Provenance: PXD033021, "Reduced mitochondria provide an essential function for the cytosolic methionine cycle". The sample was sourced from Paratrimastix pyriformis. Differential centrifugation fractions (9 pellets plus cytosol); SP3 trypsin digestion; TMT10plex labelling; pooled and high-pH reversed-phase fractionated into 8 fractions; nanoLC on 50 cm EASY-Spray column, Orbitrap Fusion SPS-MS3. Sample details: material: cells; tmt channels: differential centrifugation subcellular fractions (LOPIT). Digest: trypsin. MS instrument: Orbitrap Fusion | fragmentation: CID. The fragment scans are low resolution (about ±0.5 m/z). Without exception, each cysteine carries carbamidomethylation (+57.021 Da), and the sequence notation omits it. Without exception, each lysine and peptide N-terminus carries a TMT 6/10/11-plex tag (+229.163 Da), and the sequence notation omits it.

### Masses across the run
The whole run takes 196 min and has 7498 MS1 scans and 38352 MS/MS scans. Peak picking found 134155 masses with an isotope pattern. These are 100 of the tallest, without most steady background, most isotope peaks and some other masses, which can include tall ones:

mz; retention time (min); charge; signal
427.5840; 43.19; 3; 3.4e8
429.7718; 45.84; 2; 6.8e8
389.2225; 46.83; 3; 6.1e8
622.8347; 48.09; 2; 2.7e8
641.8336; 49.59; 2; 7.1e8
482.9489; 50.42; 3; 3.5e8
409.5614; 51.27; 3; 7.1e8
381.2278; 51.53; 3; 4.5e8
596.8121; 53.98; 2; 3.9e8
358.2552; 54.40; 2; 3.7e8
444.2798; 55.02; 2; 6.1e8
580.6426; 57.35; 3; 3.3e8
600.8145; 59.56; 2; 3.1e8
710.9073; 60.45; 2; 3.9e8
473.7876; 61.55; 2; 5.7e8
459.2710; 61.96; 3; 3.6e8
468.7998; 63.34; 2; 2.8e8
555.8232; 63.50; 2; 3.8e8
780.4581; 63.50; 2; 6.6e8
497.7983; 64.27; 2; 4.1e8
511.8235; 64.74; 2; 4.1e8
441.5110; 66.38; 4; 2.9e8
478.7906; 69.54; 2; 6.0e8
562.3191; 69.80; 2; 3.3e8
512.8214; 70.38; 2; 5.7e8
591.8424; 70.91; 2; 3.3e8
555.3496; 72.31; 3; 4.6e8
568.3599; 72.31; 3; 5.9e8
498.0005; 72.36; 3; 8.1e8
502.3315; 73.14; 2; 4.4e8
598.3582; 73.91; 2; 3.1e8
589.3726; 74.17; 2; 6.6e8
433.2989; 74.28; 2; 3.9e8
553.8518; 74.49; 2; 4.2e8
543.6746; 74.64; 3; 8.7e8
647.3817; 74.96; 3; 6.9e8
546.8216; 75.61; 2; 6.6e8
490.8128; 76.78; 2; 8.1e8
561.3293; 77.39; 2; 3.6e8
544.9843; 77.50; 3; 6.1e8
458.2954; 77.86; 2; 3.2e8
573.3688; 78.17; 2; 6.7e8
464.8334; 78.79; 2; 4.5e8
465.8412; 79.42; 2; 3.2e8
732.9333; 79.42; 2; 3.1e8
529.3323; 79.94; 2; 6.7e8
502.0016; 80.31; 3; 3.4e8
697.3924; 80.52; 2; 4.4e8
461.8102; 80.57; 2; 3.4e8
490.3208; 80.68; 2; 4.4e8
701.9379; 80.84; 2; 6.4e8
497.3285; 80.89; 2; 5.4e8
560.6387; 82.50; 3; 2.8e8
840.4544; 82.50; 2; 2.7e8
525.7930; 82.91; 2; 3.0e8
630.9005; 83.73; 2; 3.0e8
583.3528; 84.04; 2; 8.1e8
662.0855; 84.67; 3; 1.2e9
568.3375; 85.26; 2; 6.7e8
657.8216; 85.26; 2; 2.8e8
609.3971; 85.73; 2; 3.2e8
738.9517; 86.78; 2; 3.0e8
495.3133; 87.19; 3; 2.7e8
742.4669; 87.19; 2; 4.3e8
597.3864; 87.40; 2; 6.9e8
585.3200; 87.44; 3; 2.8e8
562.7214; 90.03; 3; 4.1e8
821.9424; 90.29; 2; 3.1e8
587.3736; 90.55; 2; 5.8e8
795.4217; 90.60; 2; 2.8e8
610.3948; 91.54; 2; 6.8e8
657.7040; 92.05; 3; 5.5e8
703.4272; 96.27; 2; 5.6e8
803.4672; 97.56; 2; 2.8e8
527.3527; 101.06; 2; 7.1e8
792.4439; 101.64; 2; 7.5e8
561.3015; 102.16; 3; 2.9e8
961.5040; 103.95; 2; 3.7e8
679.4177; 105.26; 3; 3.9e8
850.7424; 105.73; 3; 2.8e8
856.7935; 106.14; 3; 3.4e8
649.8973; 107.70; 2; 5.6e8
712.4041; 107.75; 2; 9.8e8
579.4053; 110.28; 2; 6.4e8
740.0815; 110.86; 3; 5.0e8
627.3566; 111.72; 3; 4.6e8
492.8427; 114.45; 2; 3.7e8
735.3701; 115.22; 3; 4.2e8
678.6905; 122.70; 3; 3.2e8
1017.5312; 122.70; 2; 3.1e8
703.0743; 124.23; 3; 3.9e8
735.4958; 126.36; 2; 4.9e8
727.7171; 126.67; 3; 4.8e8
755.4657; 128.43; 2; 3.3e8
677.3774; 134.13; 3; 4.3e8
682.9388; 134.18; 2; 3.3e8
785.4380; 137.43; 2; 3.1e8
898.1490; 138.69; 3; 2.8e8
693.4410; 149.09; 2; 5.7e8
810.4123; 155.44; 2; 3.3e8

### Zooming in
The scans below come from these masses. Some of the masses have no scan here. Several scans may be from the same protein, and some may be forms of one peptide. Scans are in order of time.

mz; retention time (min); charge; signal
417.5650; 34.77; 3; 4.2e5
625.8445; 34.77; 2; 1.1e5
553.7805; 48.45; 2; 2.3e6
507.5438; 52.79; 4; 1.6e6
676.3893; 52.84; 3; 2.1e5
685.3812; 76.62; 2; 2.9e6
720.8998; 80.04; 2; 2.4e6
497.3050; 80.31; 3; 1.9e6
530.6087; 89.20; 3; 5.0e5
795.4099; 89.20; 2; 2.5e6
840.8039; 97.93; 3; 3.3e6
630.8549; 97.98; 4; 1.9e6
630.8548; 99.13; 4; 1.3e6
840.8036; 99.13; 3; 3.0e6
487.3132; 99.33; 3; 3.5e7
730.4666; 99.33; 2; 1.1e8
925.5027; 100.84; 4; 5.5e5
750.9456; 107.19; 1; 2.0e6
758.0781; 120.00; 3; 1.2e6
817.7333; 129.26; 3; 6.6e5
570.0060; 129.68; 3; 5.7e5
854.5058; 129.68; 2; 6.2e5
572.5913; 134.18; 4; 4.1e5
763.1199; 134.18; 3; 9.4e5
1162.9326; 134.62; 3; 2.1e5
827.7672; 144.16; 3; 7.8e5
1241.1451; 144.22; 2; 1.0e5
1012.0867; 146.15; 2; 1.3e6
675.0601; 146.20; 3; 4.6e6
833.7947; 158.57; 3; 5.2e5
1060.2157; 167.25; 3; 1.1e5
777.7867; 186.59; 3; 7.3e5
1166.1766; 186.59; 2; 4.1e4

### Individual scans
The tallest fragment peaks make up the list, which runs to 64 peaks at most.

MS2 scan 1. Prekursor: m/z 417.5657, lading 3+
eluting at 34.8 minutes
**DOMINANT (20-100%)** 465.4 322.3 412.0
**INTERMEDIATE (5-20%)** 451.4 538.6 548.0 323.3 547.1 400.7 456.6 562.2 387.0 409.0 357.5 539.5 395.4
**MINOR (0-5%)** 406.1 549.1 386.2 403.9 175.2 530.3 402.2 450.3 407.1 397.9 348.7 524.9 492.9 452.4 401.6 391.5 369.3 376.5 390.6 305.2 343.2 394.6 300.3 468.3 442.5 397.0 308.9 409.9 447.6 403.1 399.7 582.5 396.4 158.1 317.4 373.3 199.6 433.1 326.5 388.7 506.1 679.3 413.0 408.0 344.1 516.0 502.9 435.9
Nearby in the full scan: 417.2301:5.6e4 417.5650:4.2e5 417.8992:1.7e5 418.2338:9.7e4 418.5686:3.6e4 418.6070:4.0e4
Peak identities:
175.2 y1 +R
322.3 y2 +F
451.4 y3 +E
400.7 b5^2
465.4 b6^2 +E
456.6 b6-18^2
538.6 b7^2 or y4
412.0 parent-18^3
452.4 y3 M+1
Suggested sequence: RVNNSEFR
Confidence: almost certain
From: Ras-related protein Rap-1 (PAPYR_7758, A0ABQ8UHZ1)

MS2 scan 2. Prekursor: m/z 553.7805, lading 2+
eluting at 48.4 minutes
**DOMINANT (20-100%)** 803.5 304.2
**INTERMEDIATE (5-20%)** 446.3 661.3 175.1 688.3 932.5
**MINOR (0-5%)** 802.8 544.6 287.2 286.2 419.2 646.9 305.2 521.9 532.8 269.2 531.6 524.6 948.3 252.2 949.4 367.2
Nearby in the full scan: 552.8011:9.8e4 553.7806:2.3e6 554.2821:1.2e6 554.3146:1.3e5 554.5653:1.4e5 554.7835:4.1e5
Peak identities:
175.1 y1 +R
304.2 y2 +E
419.2 y3 +D
661.3 y5 +LE
446.3 b2 +TD
688.3 b4 +LE
803.5 b5 +D
932.5 b6 +E
286.2 y2-18
287.2 y2-17
544.6 parent-18^2
Suggested sequence: TDLEDER
Confidence: almost certain
From: Ras-related protein Rap-1 (PAPYR_7758, A0ABQ8UHZ1)

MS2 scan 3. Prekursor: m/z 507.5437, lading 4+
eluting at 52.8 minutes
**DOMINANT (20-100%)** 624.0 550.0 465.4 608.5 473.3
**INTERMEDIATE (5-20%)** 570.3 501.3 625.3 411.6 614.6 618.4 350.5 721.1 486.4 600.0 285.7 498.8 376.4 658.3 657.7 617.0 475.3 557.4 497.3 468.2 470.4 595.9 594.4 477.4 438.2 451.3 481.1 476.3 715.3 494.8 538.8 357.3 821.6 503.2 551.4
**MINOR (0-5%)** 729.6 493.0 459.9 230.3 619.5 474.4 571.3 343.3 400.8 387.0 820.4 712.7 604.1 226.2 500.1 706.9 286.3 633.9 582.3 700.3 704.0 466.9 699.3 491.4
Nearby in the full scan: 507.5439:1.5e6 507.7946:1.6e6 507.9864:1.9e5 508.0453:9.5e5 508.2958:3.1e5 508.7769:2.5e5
Peak identities:
376.4 y1 +K
473.3 y2 +P
570.3 y3 +P
285.7 y3^2
550.0 y7^2
614.6 y8^2 +E
658.3 y9^2 +S
465.4 b6^2
411.6 b8^3 +FR
474.4 y2 M+1
Suggested sequence: RVNNSEFRPQPPK
Confidence: almost certain
From: Ras-related protein Rap-1 (PAPYR_7758, A0ABQ8UHZ1)

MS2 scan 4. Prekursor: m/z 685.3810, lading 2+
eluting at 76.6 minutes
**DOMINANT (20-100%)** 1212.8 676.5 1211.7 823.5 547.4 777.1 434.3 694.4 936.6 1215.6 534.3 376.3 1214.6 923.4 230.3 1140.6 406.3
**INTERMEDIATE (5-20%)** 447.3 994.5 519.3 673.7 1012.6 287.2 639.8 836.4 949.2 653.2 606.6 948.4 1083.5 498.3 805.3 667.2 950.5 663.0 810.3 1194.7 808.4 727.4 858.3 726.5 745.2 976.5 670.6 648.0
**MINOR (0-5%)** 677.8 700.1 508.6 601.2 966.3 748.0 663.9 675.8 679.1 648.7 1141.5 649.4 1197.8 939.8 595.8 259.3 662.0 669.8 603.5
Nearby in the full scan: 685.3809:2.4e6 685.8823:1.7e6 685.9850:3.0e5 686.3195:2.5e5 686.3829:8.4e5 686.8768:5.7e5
Peak identities:
376.3 y1 +K
447.3 y2 +A
534.3 y3 +S
694.4 y4 +C
823.5 y5 +E
936.6 y6 +I
1083.5 y7 +F
287.2 b1 +G
434.3 b2 +F
547.4 b3 +I
836.4 b5 +EC
923.4 b6 +S
994.5 b7 +A
976.5 b7-18
259.3 a1
406.3 a2
519.3 a3
808.4 a5
Suggested sequence: GFIECSAK
Confidence: almost certain
From: Ras-related protein Rap-1 (PAPYR_7758, A0ABQ8UHZ1)

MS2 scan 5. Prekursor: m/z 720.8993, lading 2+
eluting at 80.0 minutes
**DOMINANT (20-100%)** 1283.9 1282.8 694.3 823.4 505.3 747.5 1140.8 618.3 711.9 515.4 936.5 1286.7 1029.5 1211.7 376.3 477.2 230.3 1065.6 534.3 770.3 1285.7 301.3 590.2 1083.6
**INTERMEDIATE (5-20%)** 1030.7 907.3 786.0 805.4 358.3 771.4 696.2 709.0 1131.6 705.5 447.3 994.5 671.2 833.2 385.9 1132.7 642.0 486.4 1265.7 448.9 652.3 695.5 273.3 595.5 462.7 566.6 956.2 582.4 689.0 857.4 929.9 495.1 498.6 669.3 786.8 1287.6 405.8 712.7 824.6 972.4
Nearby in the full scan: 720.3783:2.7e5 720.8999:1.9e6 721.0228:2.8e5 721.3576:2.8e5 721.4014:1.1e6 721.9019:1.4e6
Against scan 4, the neutral mass is about 71.04 Da heavier. Recurring here: scan 4's y1, y2, y3, y4, y5, y6 and y7. Shifted by that mass: scan 4's b1 to 358.3 (b2 here), b2 to 505.3 (b3 here), b3 to 618.3 (b4 here), b6 to 994.5 (b7 here), b7 to 1065.6 (b8 here).
Peak identities:
376.3 y1 +K
447.3 y2 +A
534.3 y3 +S
694.3 y4 +C
823.4 y5 +E
936.5 y6 +I
1083.6 y7 +F
1140.8 y8 +G
301.3 b1 +A
358.3 b2 +G
505.3 b3 +F
618.3 b4 +I
747.5 b5 +E
994.5 b7 +CS
1065.6 b8 +A
805.4 y5-18
273.3 a1
477.2 a3
711.9 parent-18^2
695.5 y4 M+1
Suggested sequence: AGFIECSAK
Confidence: almost certain
From: Ras-related protein Rap-1 (PAPYR_7758, A0ABQ8UHZ1)

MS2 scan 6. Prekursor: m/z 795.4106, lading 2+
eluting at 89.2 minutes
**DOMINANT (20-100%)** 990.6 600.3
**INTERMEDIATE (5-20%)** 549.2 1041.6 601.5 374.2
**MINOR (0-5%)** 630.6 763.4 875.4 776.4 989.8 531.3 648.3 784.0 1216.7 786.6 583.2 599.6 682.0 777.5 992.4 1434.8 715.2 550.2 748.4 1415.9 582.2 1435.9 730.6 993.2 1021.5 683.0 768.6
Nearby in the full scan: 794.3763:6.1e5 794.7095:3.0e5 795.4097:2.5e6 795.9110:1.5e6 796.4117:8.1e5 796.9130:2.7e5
Peak identities:
374.2 y3 +AQR
600.3 y5 +PE
1041.6 y9
549.2 b3 +GFD
648.3 b4 +V
776.4 b5 +Q
875.4 b6 +V
990.6 b7 +D
1216.7 b9 +PE
583.2 y5-17
531.3 b3-18
786.6 parent-18^2
550.2 b3 M+1
777.5 b5 M+1
Suggested sequence: GFDVQVDPEAQR
Confidence: almost certain
From: Eukaryotic translation initiation factor 5B (PAPYR_201, A0ABQ8UV46)

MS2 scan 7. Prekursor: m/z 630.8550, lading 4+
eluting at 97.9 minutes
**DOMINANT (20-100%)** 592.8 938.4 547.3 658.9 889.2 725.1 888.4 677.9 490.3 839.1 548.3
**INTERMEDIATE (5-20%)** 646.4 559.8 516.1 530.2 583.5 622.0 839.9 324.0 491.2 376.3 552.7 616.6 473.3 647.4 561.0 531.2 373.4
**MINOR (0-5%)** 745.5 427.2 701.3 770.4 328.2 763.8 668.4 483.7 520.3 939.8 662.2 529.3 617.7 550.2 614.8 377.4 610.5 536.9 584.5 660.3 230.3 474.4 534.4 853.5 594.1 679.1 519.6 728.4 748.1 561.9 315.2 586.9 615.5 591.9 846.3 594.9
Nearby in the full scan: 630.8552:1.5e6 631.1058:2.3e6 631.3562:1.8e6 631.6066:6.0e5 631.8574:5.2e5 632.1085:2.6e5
Peak identities:
376.3 y1 +K
490.3 y2 +N
547.3 y3 +G
646.4 y4 +V
745.5 y5 +V
536.9 y8^2 +PMV
725.1 b8^2
839.1 b10^2 +PM
888.4 b11^2 +V
938.4 b12^2 +V
530.2 y3-17
491.2 y2 M+1
531.2 y3-17 M+1
548.3 y3 M+1
647.4 y4 M+1
Suggested sequence: QKPDTCM[Oxidation]IPMVVVGNK
Confidence: almost certain
From: Ras-related protein Rap-1 (PAPYR_7758, A0ABQ8UHZ1)

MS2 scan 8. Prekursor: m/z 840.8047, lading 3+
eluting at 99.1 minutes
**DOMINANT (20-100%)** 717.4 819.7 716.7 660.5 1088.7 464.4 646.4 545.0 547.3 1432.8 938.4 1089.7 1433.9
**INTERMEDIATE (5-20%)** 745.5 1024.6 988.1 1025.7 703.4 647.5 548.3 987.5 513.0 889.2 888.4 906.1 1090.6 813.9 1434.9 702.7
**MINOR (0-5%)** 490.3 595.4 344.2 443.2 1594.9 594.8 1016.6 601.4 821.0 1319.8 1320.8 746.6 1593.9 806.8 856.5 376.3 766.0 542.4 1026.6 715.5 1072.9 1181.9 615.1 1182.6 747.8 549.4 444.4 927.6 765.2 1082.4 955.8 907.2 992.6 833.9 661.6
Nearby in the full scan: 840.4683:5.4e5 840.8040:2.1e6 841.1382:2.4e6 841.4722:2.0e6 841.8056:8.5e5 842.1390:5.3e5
Same neutral mass as scan 7, at another charge. A modification may sit on another residue here, which would move the fragments between the two sites. Recurring here: that scan's b12^2, y1, y2, y3, y4 and y5.
Peak identities:
376.3 y1 +K
490.3 y2 +N
547.3 y3 +G
646.4 y4 +V
745.5 y5 +V
1088.7 y8 +PM[Oxidation]V
545.0 y8^2
601.4 y9^2 +I
1593.9 y12 +TCM
715.5 b2 +QK
927.6 b4 +PD
464.4 b4^2
594.8 b6^2 +TC
1319.8 b7 +M
660.5 b7^2
1432.8 b8 +I
717.4 b8^2
938.4 b12^2
987.5 b13^2 +V
548.3 y3 M+1
647.5 y4 M+1
746.6 y5 M+1
1089.7 y8 M+1
1320.8 b7 M+1
1433.9 b8 M+1
Suggested sequence: QKPDTCMIPM[Oxidation]VVVGNK
Confidence: almost certain
From: Ras-related protein Rap-1 (PAPYR_7758, A0ABQ8UHZ1)

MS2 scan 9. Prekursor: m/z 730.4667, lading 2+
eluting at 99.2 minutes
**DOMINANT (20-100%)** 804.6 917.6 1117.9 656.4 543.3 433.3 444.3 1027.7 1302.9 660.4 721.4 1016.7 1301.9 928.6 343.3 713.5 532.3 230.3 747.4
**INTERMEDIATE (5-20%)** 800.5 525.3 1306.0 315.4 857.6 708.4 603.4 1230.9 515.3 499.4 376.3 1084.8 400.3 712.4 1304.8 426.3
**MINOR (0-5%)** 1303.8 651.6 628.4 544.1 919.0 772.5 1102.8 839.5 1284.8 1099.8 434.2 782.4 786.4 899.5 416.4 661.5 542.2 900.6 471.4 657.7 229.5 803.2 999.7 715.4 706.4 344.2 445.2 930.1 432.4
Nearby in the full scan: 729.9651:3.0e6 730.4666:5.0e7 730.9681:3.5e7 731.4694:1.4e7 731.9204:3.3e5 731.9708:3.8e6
Peak identities:
376.3 y1 +K
433.3 y2 +G
532.3 y3 +V
603.4 y4 +A
660.4 y5 +G
747.4 y6 +S
804.6 y7 +G
917.6 y8 +L
1016.7 y9 +V
1117.9 y10 +T
343.3 b1 +I
444.3 b2 +T
543.3 b3 +V
656.4 b4 +L
713.5 b5 +G
800.5 b6 +S
857.6 b7 +G
928.6 b8 +A
1027.7 b9 +V
786.4 y7-18
899.5 y8-18
1099.8 y10-18
426.3 b2-18
525.3 b3-18
782.4 b6-18
839.5 b7-18
315.4 a1
628.4 a4
772.5 a6
515.3 a3 or y3-17
721.4 parent-18^2
434.2 y2 M+1
445.2 b2 M+1
544.1 b3 M+1
661.5 y5 M+1
Suggested sequence: ITVLGSGAVGK
Confidence: almost certain
From: Ras-related protein Rap-1 (PAPYR_7758, A0ABQ8UHZ1)

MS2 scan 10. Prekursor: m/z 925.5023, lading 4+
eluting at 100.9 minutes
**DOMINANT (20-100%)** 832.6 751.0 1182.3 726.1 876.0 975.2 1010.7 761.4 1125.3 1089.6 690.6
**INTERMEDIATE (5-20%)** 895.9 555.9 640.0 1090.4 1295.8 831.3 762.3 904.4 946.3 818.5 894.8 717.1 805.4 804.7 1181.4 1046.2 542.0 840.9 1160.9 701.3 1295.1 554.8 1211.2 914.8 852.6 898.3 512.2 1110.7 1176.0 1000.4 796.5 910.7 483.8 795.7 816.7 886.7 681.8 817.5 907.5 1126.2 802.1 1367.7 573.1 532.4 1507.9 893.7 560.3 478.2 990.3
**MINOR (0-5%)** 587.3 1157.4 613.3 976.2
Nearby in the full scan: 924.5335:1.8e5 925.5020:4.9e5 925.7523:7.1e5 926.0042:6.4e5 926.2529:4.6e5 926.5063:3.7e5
Peak identities:
532.4 y2 +KR
560.3 y7^2
852.6 y13^2
895.9 y14^2 +S
975.2 y16^2 +SA
1010.7 y17^2 +A
1046.2 y18^2 +A
1089.6 y19^2 +S
1125.3 y20^2 +A
1211.2 y22^2 +TA
1295.1 y24^2 +PA
1000.4 y29^3
701.3 b3 +GGK
483.8 b6^2 +PPA
1110.7 b8 +GS
555.9 b8^2
640.0 b10^2 +PA
690.6 b11^2 +T
726.1 b12^2 +A
761.4 b13^2 +A
805.4 b14^2 +S
840.9 b15^2 +A
876.0 b16^2 +A
946.3 b18-18^2
1160.9 y21^2 or b23-18^2
Suggested sequence: GGKPPAGSPATAASAASASAAAELEEETVEKR
Confidence: almost certain
From: Eukaryotic translation initiation factor 5B (PAPYR_201, A0ABQ8UV46)

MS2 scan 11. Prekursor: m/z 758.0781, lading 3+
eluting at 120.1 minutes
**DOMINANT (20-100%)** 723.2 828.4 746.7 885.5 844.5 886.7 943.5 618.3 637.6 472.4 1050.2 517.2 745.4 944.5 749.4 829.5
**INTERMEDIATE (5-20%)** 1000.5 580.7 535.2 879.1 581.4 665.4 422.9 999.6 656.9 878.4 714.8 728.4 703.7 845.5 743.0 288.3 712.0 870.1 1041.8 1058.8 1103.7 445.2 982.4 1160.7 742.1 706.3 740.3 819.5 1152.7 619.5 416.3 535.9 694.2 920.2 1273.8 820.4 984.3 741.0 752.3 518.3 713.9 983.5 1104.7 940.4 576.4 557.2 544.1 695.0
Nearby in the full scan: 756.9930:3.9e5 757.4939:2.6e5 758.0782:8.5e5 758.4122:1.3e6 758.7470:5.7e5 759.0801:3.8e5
Peak identities:
288.3 y2 +IR
416.3 y3 +Q
517.2 y4 +T
618.3 y5 +T
885.5 y8 +GPI
999.6 y9 +N
557.2 y10^2 +L
665.4 y12^2 +CG
714.8 y13^2 +V
745.4 b5
844.5 b6 +V
943.5 b7 +V
472.4 b7^2
1103.7 b8 +C
1160.7 b9 +G
637.6 b10^2 +L
694.2 b11^2 +N
723.2 b12^2 +G
878.4 b15^2 +PIT
576.4 y11-18^2
713.9 b12-18^2
828.4 y7 or b14^2
752.3 parent-18^3
518.3 y4 M+1
845.5 b6 M+1
944.5 b7 M+1
1104.7 b8 M+1
Suggested sequence: EGDTIVVCGLNGPITTQIR
Confidence: almost certain
From: Eukaryotic translation initiation factor 5B (PAPYR_201, A0ABQ8UV46)

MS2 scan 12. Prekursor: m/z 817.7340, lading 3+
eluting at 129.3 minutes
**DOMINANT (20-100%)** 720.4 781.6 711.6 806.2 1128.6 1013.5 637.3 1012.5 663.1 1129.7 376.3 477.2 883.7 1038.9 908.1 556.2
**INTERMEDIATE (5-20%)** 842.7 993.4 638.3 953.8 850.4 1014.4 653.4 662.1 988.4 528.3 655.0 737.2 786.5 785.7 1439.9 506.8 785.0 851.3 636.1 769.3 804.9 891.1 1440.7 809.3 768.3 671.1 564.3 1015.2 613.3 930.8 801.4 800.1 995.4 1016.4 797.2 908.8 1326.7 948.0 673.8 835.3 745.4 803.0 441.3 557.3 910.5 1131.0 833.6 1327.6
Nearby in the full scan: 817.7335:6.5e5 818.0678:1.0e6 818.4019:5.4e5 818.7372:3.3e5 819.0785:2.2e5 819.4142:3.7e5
Peak identities:
376.3 y1 +K
477.2 y2 +T
637.3 y3 +C
768.3 y4 +M
1012.5 y6 +ED
506.8 y6^2
801.4 y11^2
850.4 b6
1013.5 b7 +Y
1128.6 b8 +D
613.3 b9^2 +P
1326.7 b10 +T
1439.9 b11 +I
785.0 b12^2 +E
842.7 b13^2 +D
908.1 b14^2 +M
988.4 b15^2 +C
995.4 y6-17
653.4 y9-18^2
655.0 b10-18^2
711.6 b11-18^2
833.6 b13-18^2
638.3 y3 M+1
851.3 b6 M+1
1014.4 b7 M+1
1129.7 b8 M+1
1327.6 b10 M+1
1440.7 b11 M+1
Suggested sequence: GSFTDIYDPTIEDMCTK
Confidence: almost certain
From: Ras-related protein Rap-1 (PAPYR_7758, A0ABQ8UHZ1)

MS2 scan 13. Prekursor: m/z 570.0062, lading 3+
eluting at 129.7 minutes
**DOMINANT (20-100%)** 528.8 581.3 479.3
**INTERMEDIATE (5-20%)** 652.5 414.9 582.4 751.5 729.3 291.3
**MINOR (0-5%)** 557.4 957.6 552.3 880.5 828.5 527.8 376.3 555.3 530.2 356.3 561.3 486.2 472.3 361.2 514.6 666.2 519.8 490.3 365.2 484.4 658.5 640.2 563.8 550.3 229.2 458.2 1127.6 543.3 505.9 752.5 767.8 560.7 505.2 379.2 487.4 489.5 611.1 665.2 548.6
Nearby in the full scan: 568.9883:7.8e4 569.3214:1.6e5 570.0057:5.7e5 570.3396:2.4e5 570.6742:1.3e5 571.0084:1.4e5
Peak identities:
581.3 y5
291.3 y5^2
652.5 y6 +A
751.5 y7 +V
376.3 y7^2
880.5 y8 +E
729.3 b5
828.5 b6 +V
414.9 b6^2
957.6 b7 +E
479.3 b7^2
528.8 b8^2 +V
555.3 b9-18^2
582.4 y5 M+1
752.5 y7 M+1
Suggested sequence: MPLSAVEVAPPLVR
Confidence: almost certain
From: VWFA domain-containing protein (PAPYR_1352, A0ABQ8UXQ8)

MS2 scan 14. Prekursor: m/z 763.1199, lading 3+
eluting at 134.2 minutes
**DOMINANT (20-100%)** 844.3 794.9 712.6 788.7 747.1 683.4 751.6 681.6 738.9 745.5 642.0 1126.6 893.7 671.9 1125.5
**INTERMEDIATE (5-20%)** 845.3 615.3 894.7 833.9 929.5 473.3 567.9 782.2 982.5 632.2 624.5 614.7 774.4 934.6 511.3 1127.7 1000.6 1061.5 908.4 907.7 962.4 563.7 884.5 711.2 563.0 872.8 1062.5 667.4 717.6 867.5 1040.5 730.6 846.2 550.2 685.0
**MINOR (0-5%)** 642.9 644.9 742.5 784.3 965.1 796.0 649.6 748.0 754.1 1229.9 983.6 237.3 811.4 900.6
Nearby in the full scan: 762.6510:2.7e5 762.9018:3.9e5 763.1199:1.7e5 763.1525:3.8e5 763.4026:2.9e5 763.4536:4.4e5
Peak identities:
473.3 y2 +PK
237.3 y2^2
615.3 y4 +AA
712.6 y5 +P
811.4 y6 +V
1040.5 y8 +ND
900.6 y15^2
965.1 y16^2 +E
884.5 b6
511.3 b7^2 +H
567.9 b8^2 +L
624.5 b9^2 +I
681.6 b10^2 +N
738.9 b11^2 +D
788.7 b12^2 +V
872.8 b14^2 +PA
908.4 b15^2 or y7-18
Suggested sequence: EEAVLLHLINDVPAAPK
Confidence: almost certain
From: VWFA domain-containing protein (PAPYR_1352, A0ABQ8UXQ8)

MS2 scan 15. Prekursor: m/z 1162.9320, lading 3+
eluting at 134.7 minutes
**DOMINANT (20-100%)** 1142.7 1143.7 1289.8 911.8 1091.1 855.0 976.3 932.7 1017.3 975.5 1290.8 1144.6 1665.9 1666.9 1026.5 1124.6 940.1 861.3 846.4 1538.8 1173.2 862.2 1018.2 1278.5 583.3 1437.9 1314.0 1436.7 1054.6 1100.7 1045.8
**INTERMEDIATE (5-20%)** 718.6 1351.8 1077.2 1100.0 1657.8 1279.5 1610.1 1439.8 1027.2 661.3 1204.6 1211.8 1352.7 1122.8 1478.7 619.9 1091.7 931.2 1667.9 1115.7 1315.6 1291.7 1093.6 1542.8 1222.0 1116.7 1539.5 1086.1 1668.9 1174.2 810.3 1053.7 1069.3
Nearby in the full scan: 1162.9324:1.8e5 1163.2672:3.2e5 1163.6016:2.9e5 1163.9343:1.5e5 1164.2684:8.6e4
Peak identities:
661.3 y5
861.3 y7 +SI
932.7 y8 +A
1142.7 y10 +PI
1289.8 y11 +F
1436.7 y12 +F
1665.9 y15 +GAT
583.3 b3 +HTD
1124.6 b9
619.9 b11^2 +GG
1351.8 b12 +I
855.0 b15^2 +TQQ
911.8 b16^2 +I
940.1 b17^2 +G
975.5 b18^2 +A
1026.5 b19^2 +T
1222.0 b22^2 +FFP
1278.5 b23^2 +I
1314.0 b24^2 +A
931.2 b17-18^2
1173.2 b21^2 or y22-18^2
1143.7 y10 M+1
1290.8 y11 M+1
1352.7 b12 M+1
1437.9 y12 M+1
1666.9 y15 M+1
Suggested sequence: HTDVQGGEAGGITQQIGATFFPIASIQEQTR
Confidence: almost certain
From: Eukaryotic translation initiation factor 5B (PAPYR_201, A0ABQ8UV46)

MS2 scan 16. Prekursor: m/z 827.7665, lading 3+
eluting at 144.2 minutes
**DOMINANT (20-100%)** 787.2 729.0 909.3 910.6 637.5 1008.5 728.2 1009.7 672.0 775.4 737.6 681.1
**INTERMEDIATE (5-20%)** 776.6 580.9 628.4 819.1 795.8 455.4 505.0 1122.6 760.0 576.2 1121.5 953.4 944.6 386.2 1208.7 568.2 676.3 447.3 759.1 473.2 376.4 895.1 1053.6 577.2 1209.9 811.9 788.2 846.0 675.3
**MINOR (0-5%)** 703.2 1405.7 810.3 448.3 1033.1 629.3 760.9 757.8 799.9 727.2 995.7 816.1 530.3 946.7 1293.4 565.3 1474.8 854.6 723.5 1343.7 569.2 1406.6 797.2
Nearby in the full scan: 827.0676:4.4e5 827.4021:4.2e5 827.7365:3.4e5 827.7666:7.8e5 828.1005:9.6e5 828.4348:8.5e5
Peak identities:
565.3 y4
909.3 y7 +PSC
455.4 y7^2
1008.5 y8 +V
505.0 y8^2
1121.5 y9 +I
1208.7 y10 +S
628.4 b4
775.4 b5 +F
580.9 b8^2 +PCQ
637.5 b9^2 +L
681.1 b10^2 +S
737.6 b11^2 +I
787.2 b12^2 +V
672.0 b10-18^2
629.3 b4 M+1
776.6 b5 M+1
1209.9 y10 M+1
Suggested sequence: AEVVFPCQLSIVPSCIYNR
Confidence: highly likely
From: Eukaryotic translation initiation factor 5B (PAPYR_201, A0ABQ8UV46)

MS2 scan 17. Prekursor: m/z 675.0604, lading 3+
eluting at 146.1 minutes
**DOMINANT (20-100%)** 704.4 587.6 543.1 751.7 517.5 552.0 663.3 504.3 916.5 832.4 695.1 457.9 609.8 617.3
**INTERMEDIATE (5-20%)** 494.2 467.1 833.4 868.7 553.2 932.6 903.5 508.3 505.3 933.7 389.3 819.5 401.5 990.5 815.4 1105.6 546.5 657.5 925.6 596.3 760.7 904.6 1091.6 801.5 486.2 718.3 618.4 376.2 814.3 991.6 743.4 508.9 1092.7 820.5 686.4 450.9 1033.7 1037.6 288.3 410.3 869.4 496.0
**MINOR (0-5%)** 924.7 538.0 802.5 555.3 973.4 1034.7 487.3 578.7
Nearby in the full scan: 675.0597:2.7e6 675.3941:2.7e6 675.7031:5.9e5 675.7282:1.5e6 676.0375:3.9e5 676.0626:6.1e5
Peak identities:
389.3 y3 +TLR
504.3 y4 +D
617.3 y5 +L
704.4 y6 +S
832.4 y7 +Q
903.5 y8 +A
990.5 y9 +S
496.0 y9^2
1091.6 y10 +T
546.5 y10^2
555.3 b3 +ILV
718.3 b4 +Y
819.5 b5 +T
932.6 b6 +I
1033.7 b7 +T
517.5 b7^2
596.3 b9^2 +SA
760.7 b12^2 +QSL
868.7 b14^2 +DT
486.2 y4-18
686.4 y6-18
815.4 y7-17
973.4 y9-17
801.5 b5-18
552.0 b8-18^2
587.6 b9-18^2
695.1 b11-18^2
505.3 y4 M+1
618.4 y5 M+1
802.5 b5-18 M+1
820.5 b5 M+1
833.4 y7 M+1
991.6 y9 M+1
1034.7 b7 M+1
1092.7 y10 M+1
Suggested sequence: ILVYTITSAQSLDTLR
Confidence: almost certain
From: Ras-related protein Rap-1 (PAPYR_7758, A0ABQ8UHZ1)

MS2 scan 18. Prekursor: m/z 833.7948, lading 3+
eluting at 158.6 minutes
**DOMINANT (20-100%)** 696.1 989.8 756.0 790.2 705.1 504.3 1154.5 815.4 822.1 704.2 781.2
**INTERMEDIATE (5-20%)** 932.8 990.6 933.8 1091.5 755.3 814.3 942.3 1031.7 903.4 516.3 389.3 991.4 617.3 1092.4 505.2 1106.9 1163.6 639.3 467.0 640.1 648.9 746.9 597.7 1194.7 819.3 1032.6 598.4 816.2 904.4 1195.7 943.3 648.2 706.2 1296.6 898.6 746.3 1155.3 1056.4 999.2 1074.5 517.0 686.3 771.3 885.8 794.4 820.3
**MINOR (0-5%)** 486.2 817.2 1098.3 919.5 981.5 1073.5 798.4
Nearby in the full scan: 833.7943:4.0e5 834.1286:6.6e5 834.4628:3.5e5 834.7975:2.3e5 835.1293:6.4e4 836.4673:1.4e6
Against scan 17, this peptide measures about 476.20 Da heavier. Recurring here: scan 17's y3, y4, y5, y8 and y10. Moved by the same mass, divided by the ion's charge: that scan's b3 to 1031.7 (b8 here), b4 to 1194.7 (b9 here), b7^2 to 755.3 (b12^2 here), b14^2 to 1106.9 (b19^2 here).
Peak identities:
389.3 y3 +TLR
504.3 y4 +D
617.3 y5 +L
903.4 y8 +AQS
1091.5 y10 +TS
819.3 b6
467.0 b7^2 +L
1031.7 b8 +V
1194.7 b9 +Y
705.1 b11^2 +TI
755.3 b12^2 +T
898.6 b15^2 +SAQ
942.3 b16^2 +S
1056.4 b18^2 +LD
1106.9 b19^2 +T
1163.6 b20^2 +L
486.2 y4-18
686.3 y6-18
815.4 y7-17
1074.5 y10-17
696.1 b11-18^2
790.2 b13-18^2
989.8 b17-18^2
505.2 y4 M+1
816.2 y7-17 M+1
820.3 b6 M+1
904.4 y8 M+1
1032.6 b8 M+1
1092.4 y10 M+1
1195.7 b9 M+1
Suggested sequence: SGQGFILVYTITSAQSLDTLR
Confidence: almost certain
From: Ras-related protein Rap-1 (PAPYR_7758, A0ABQ8UHZ1)

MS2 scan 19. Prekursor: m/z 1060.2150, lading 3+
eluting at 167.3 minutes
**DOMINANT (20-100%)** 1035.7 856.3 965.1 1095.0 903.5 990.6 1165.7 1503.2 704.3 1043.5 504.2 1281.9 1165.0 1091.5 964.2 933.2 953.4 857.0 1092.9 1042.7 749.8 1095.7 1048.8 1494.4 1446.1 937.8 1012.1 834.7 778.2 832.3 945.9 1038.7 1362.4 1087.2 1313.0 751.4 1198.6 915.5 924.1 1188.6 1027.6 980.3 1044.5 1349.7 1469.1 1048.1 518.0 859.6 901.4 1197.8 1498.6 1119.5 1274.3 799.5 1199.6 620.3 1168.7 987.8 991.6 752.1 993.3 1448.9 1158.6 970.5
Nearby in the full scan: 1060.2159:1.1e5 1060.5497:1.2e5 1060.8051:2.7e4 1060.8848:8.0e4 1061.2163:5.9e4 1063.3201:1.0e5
Compared with scan 18, the neutral mass is about 679.26 Da heavier. Shared peaks include scan 18's y4, y8 and y10. Moved by the same mass, divided by the ion's charge: that scan's b6 to 1498.6 (b11 here), b12^2 to 1095.0 (b17^2 here), b16^2 to 1281.9 (b21^2 here), b19^2 to 1446.1 (b24^2 here), b20^2 to 1503.2 (b25^2 here).
Peak identities:
504.2 y4
704.3 y6 +SL
903.5 y8 +AQ
990.6 y9 +S
1091.5 y10 +T
1498.6 b11
856.3 b13^2 +LV
937.8 b14^2 +Y
1095.0 b17^2 +TIT
1281.9 b21^2
1446.1 b24^2 +LDT
1503.2 b25^2 +L
1035.7 b16-18^2
991.6 y9 M+1
Suggested sequence: EQYMQSGQGFILVYTITSAQSLDTLR
Confidence: highly likely
From: Ras-related protein Rap-1 (PAPYR_7758, A0ABQ8UHZ1)

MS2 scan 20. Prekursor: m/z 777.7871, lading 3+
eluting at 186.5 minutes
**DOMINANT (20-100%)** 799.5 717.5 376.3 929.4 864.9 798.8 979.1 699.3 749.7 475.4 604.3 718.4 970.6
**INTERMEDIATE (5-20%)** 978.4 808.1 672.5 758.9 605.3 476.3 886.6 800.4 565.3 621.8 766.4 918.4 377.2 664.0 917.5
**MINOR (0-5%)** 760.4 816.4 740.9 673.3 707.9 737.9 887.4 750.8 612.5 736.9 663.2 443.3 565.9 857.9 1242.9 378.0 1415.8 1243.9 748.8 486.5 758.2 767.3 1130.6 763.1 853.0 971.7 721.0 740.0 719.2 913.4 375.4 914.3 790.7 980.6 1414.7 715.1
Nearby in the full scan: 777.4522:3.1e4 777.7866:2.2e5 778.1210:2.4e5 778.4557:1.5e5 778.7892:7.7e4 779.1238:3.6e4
Peak identities:
376.3 y1 +K
475.4 y2 +V
604.3 y3 +E
717.5 y4 +L
886.6 b6
565.3 b8^2 +NE
621.8 b9^2 +L
672.5 b10^2 +T
1414.7 b11 +A
707.9 b11^2
808.1 b13^2 +TV
864.9 b14^2 +L
929.4 b15^2 +E
978.4 b16^2 +V
970.6 y7-18
749.7 b12-18^2
377.2 y1 M+1
476.3 y2 M+1
605.3 y3 M+1
718.4 y4 M+1
887.4 b6 M+1
Suggested sequence: DDISLINELTATVLEVK
Confidence: almost certain
From: Eukaryotic translation initiation factor 5B (PAPYR_201, A0ABQ8UV46)

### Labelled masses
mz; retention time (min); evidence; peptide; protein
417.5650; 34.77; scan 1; RVNNSEFR; Ras-related protein Rap-1 (A0ABQ8UHZ1)
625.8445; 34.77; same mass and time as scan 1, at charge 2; RVNNSEFR; Ras-related protein Rap-1 (A0ABQ8UHZ1)
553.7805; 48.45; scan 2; TDLEDER; Ras-related protein Rap-1 (A0ABQ8UHZ1)
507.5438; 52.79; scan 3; RVNNSEFRPQPPK; Ras-related protein Rap-1 (A0ABQ8UHZ1)
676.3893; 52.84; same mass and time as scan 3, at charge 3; RVNNSEFRPQPPK; Ras-related protein Rap-1 (A0ABQ8UHZ1)
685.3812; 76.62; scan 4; GFIECSAK; Ras-related protein Rap-1 (A0ABQ8UHZ1)
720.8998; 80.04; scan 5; AGFIECSAK; Ras-related protein Rap-1 (A0ABQ8UHZ1)
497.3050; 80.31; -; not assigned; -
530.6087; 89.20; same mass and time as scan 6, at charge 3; GFDVQVDPEAQR; Eukaryotic translation initiation factor 5B (A0ABQ8UV46)
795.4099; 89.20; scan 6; GFDVQVDPEAQR; Eukaryotic translation initiation factor 5B (A0ABQ8UV46)
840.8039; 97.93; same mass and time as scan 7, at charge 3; QKPDTCM[Oxidation]IPMVVVGNK; Ras-related protein Rap-1 (A0ABQ8UHZ1)
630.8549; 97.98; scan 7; QKPDTCM[Oxidation]IPMVVVGNK; Ras-related protein Rap-1 (A0ABQ8UHZ1)
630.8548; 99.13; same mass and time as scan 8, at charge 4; QKPDTCMIPM[Oxidation]VVVGNK; Ras-related protein Rap-1 (A0ABQ8UHZ1)
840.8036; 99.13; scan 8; QKPDTCMIPM[Oxidation]VVVGNK; Ras-related protein Rap-1 (A0ABQ8UHZ1)
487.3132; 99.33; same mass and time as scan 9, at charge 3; ITVLGSGAVGK; Ras-related protein Rap-1 (A0ABQ8UHZ1)
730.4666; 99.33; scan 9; ITVLGSGAVGK; Ras-related protein Rap-1 (A0ABQ8UHZ1)
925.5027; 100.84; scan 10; GGKPPAGSPATAASAASASAAAELEEETVEKR; Eukaryotic translation initiation factor 5B (A0ABQ8UV46)
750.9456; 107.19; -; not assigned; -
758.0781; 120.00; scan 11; EGDTIVVCGLNGPITTQIR; Eukaryotic translation initiation factor 5B (A0ABQ8UV46)
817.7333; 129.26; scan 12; GSFTDIYDPTIEDMCTK; Ras-related protein Rap-1 (A0ABQ8UHZ1)
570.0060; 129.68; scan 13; MPLSAVEVAPPLVR; VWFA domain-containing protein (A0ABQ8UXQ8)
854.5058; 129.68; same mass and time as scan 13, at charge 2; MPLSAVEVAPPLVR; VWFA domain-containing protein (A0ABQ8UXQ8)
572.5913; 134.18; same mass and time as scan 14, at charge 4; EEAVLLHLINDVPAAPK; VWFA domain-containing protein (A0ABQ8UXQ8)
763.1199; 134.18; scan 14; EEAVLLHLINDVPAAPK; VWFA domain-containing protein (A0ABQ8UXQ8)
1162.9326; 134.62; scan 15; HTDVQGGEAGGITQQIGATFFPIASIQEQTR; Eukaryotic translation initiation factor 5B (A0ABQ8UV46)
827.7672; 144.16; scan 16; AEVVFPCQLSIVPSCIYNR; Eukaryotic translation initiation factor 5B (A0ABQ8UV46)
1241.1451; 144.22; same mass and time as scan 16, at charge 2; AEVVFPCQLSIVPSCIYNR; Eukaryotic translation initiation factor 5B (A0ABQ8UV46)
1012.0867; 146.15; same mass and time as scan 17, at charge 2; ILVYTITSAQSLDTLR; Ras-related protein Rap-1 (A0ABQ8UHZ1)
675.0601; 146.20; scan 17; ILVYTITSAQSLDTLR; Ras-related protein Rap-1 (A0ABQ8UHZ1)
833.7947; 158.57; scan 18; SGQGFILVYTITSAQSLDTLR; Ras-related protein Rap-1 (A0ABQ8UHZ1)
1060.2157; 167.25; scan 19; EQYMQSGQGFILVYTITSAQSLDTLR; Ras-related protein Rap-1 (A0ABQ8UHZ1)
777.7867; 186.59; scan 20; DDISLINELTATVLEVK; Eukaryotic translation initiation factor 5B (A0ABQ8UV46)
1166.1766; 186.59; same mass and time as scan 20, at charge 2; DDISLINELTATVLEVK; Eukaryotic translation initiation factor 5B (A0ABQ8UV46)

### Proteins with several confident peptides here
- Scans 1, 2, 3, 4, 5, 7, 8, 9, 12, 17, 18 and 19: 11 peptides of Ras-related protein Rap-1 (PAPYR_7758, A0ABQ8UHZ1). These scans cover residues 5-15, 25-41, 68-93, 104-126, 142-150 and 165-177 of its 184 residues.
- Scans 6, 10, 11, 15, 16 and 20: 6 peptides of Eukaryotic translation initiation factor 5B (PAPYR_201, A0ABQ8UV46). These scans cover residues 351-382, 434-464, 630-646, 666-684, 818-829 and 868-886 of its 1040 residues.
- Scans 13 and 14: 2 peptides of VWFA domain-containing protein (PAPYR_1352, A0ABQ8UXQ8). These scans cover residues 912-925 and 1296-1312 of its 1314 residues.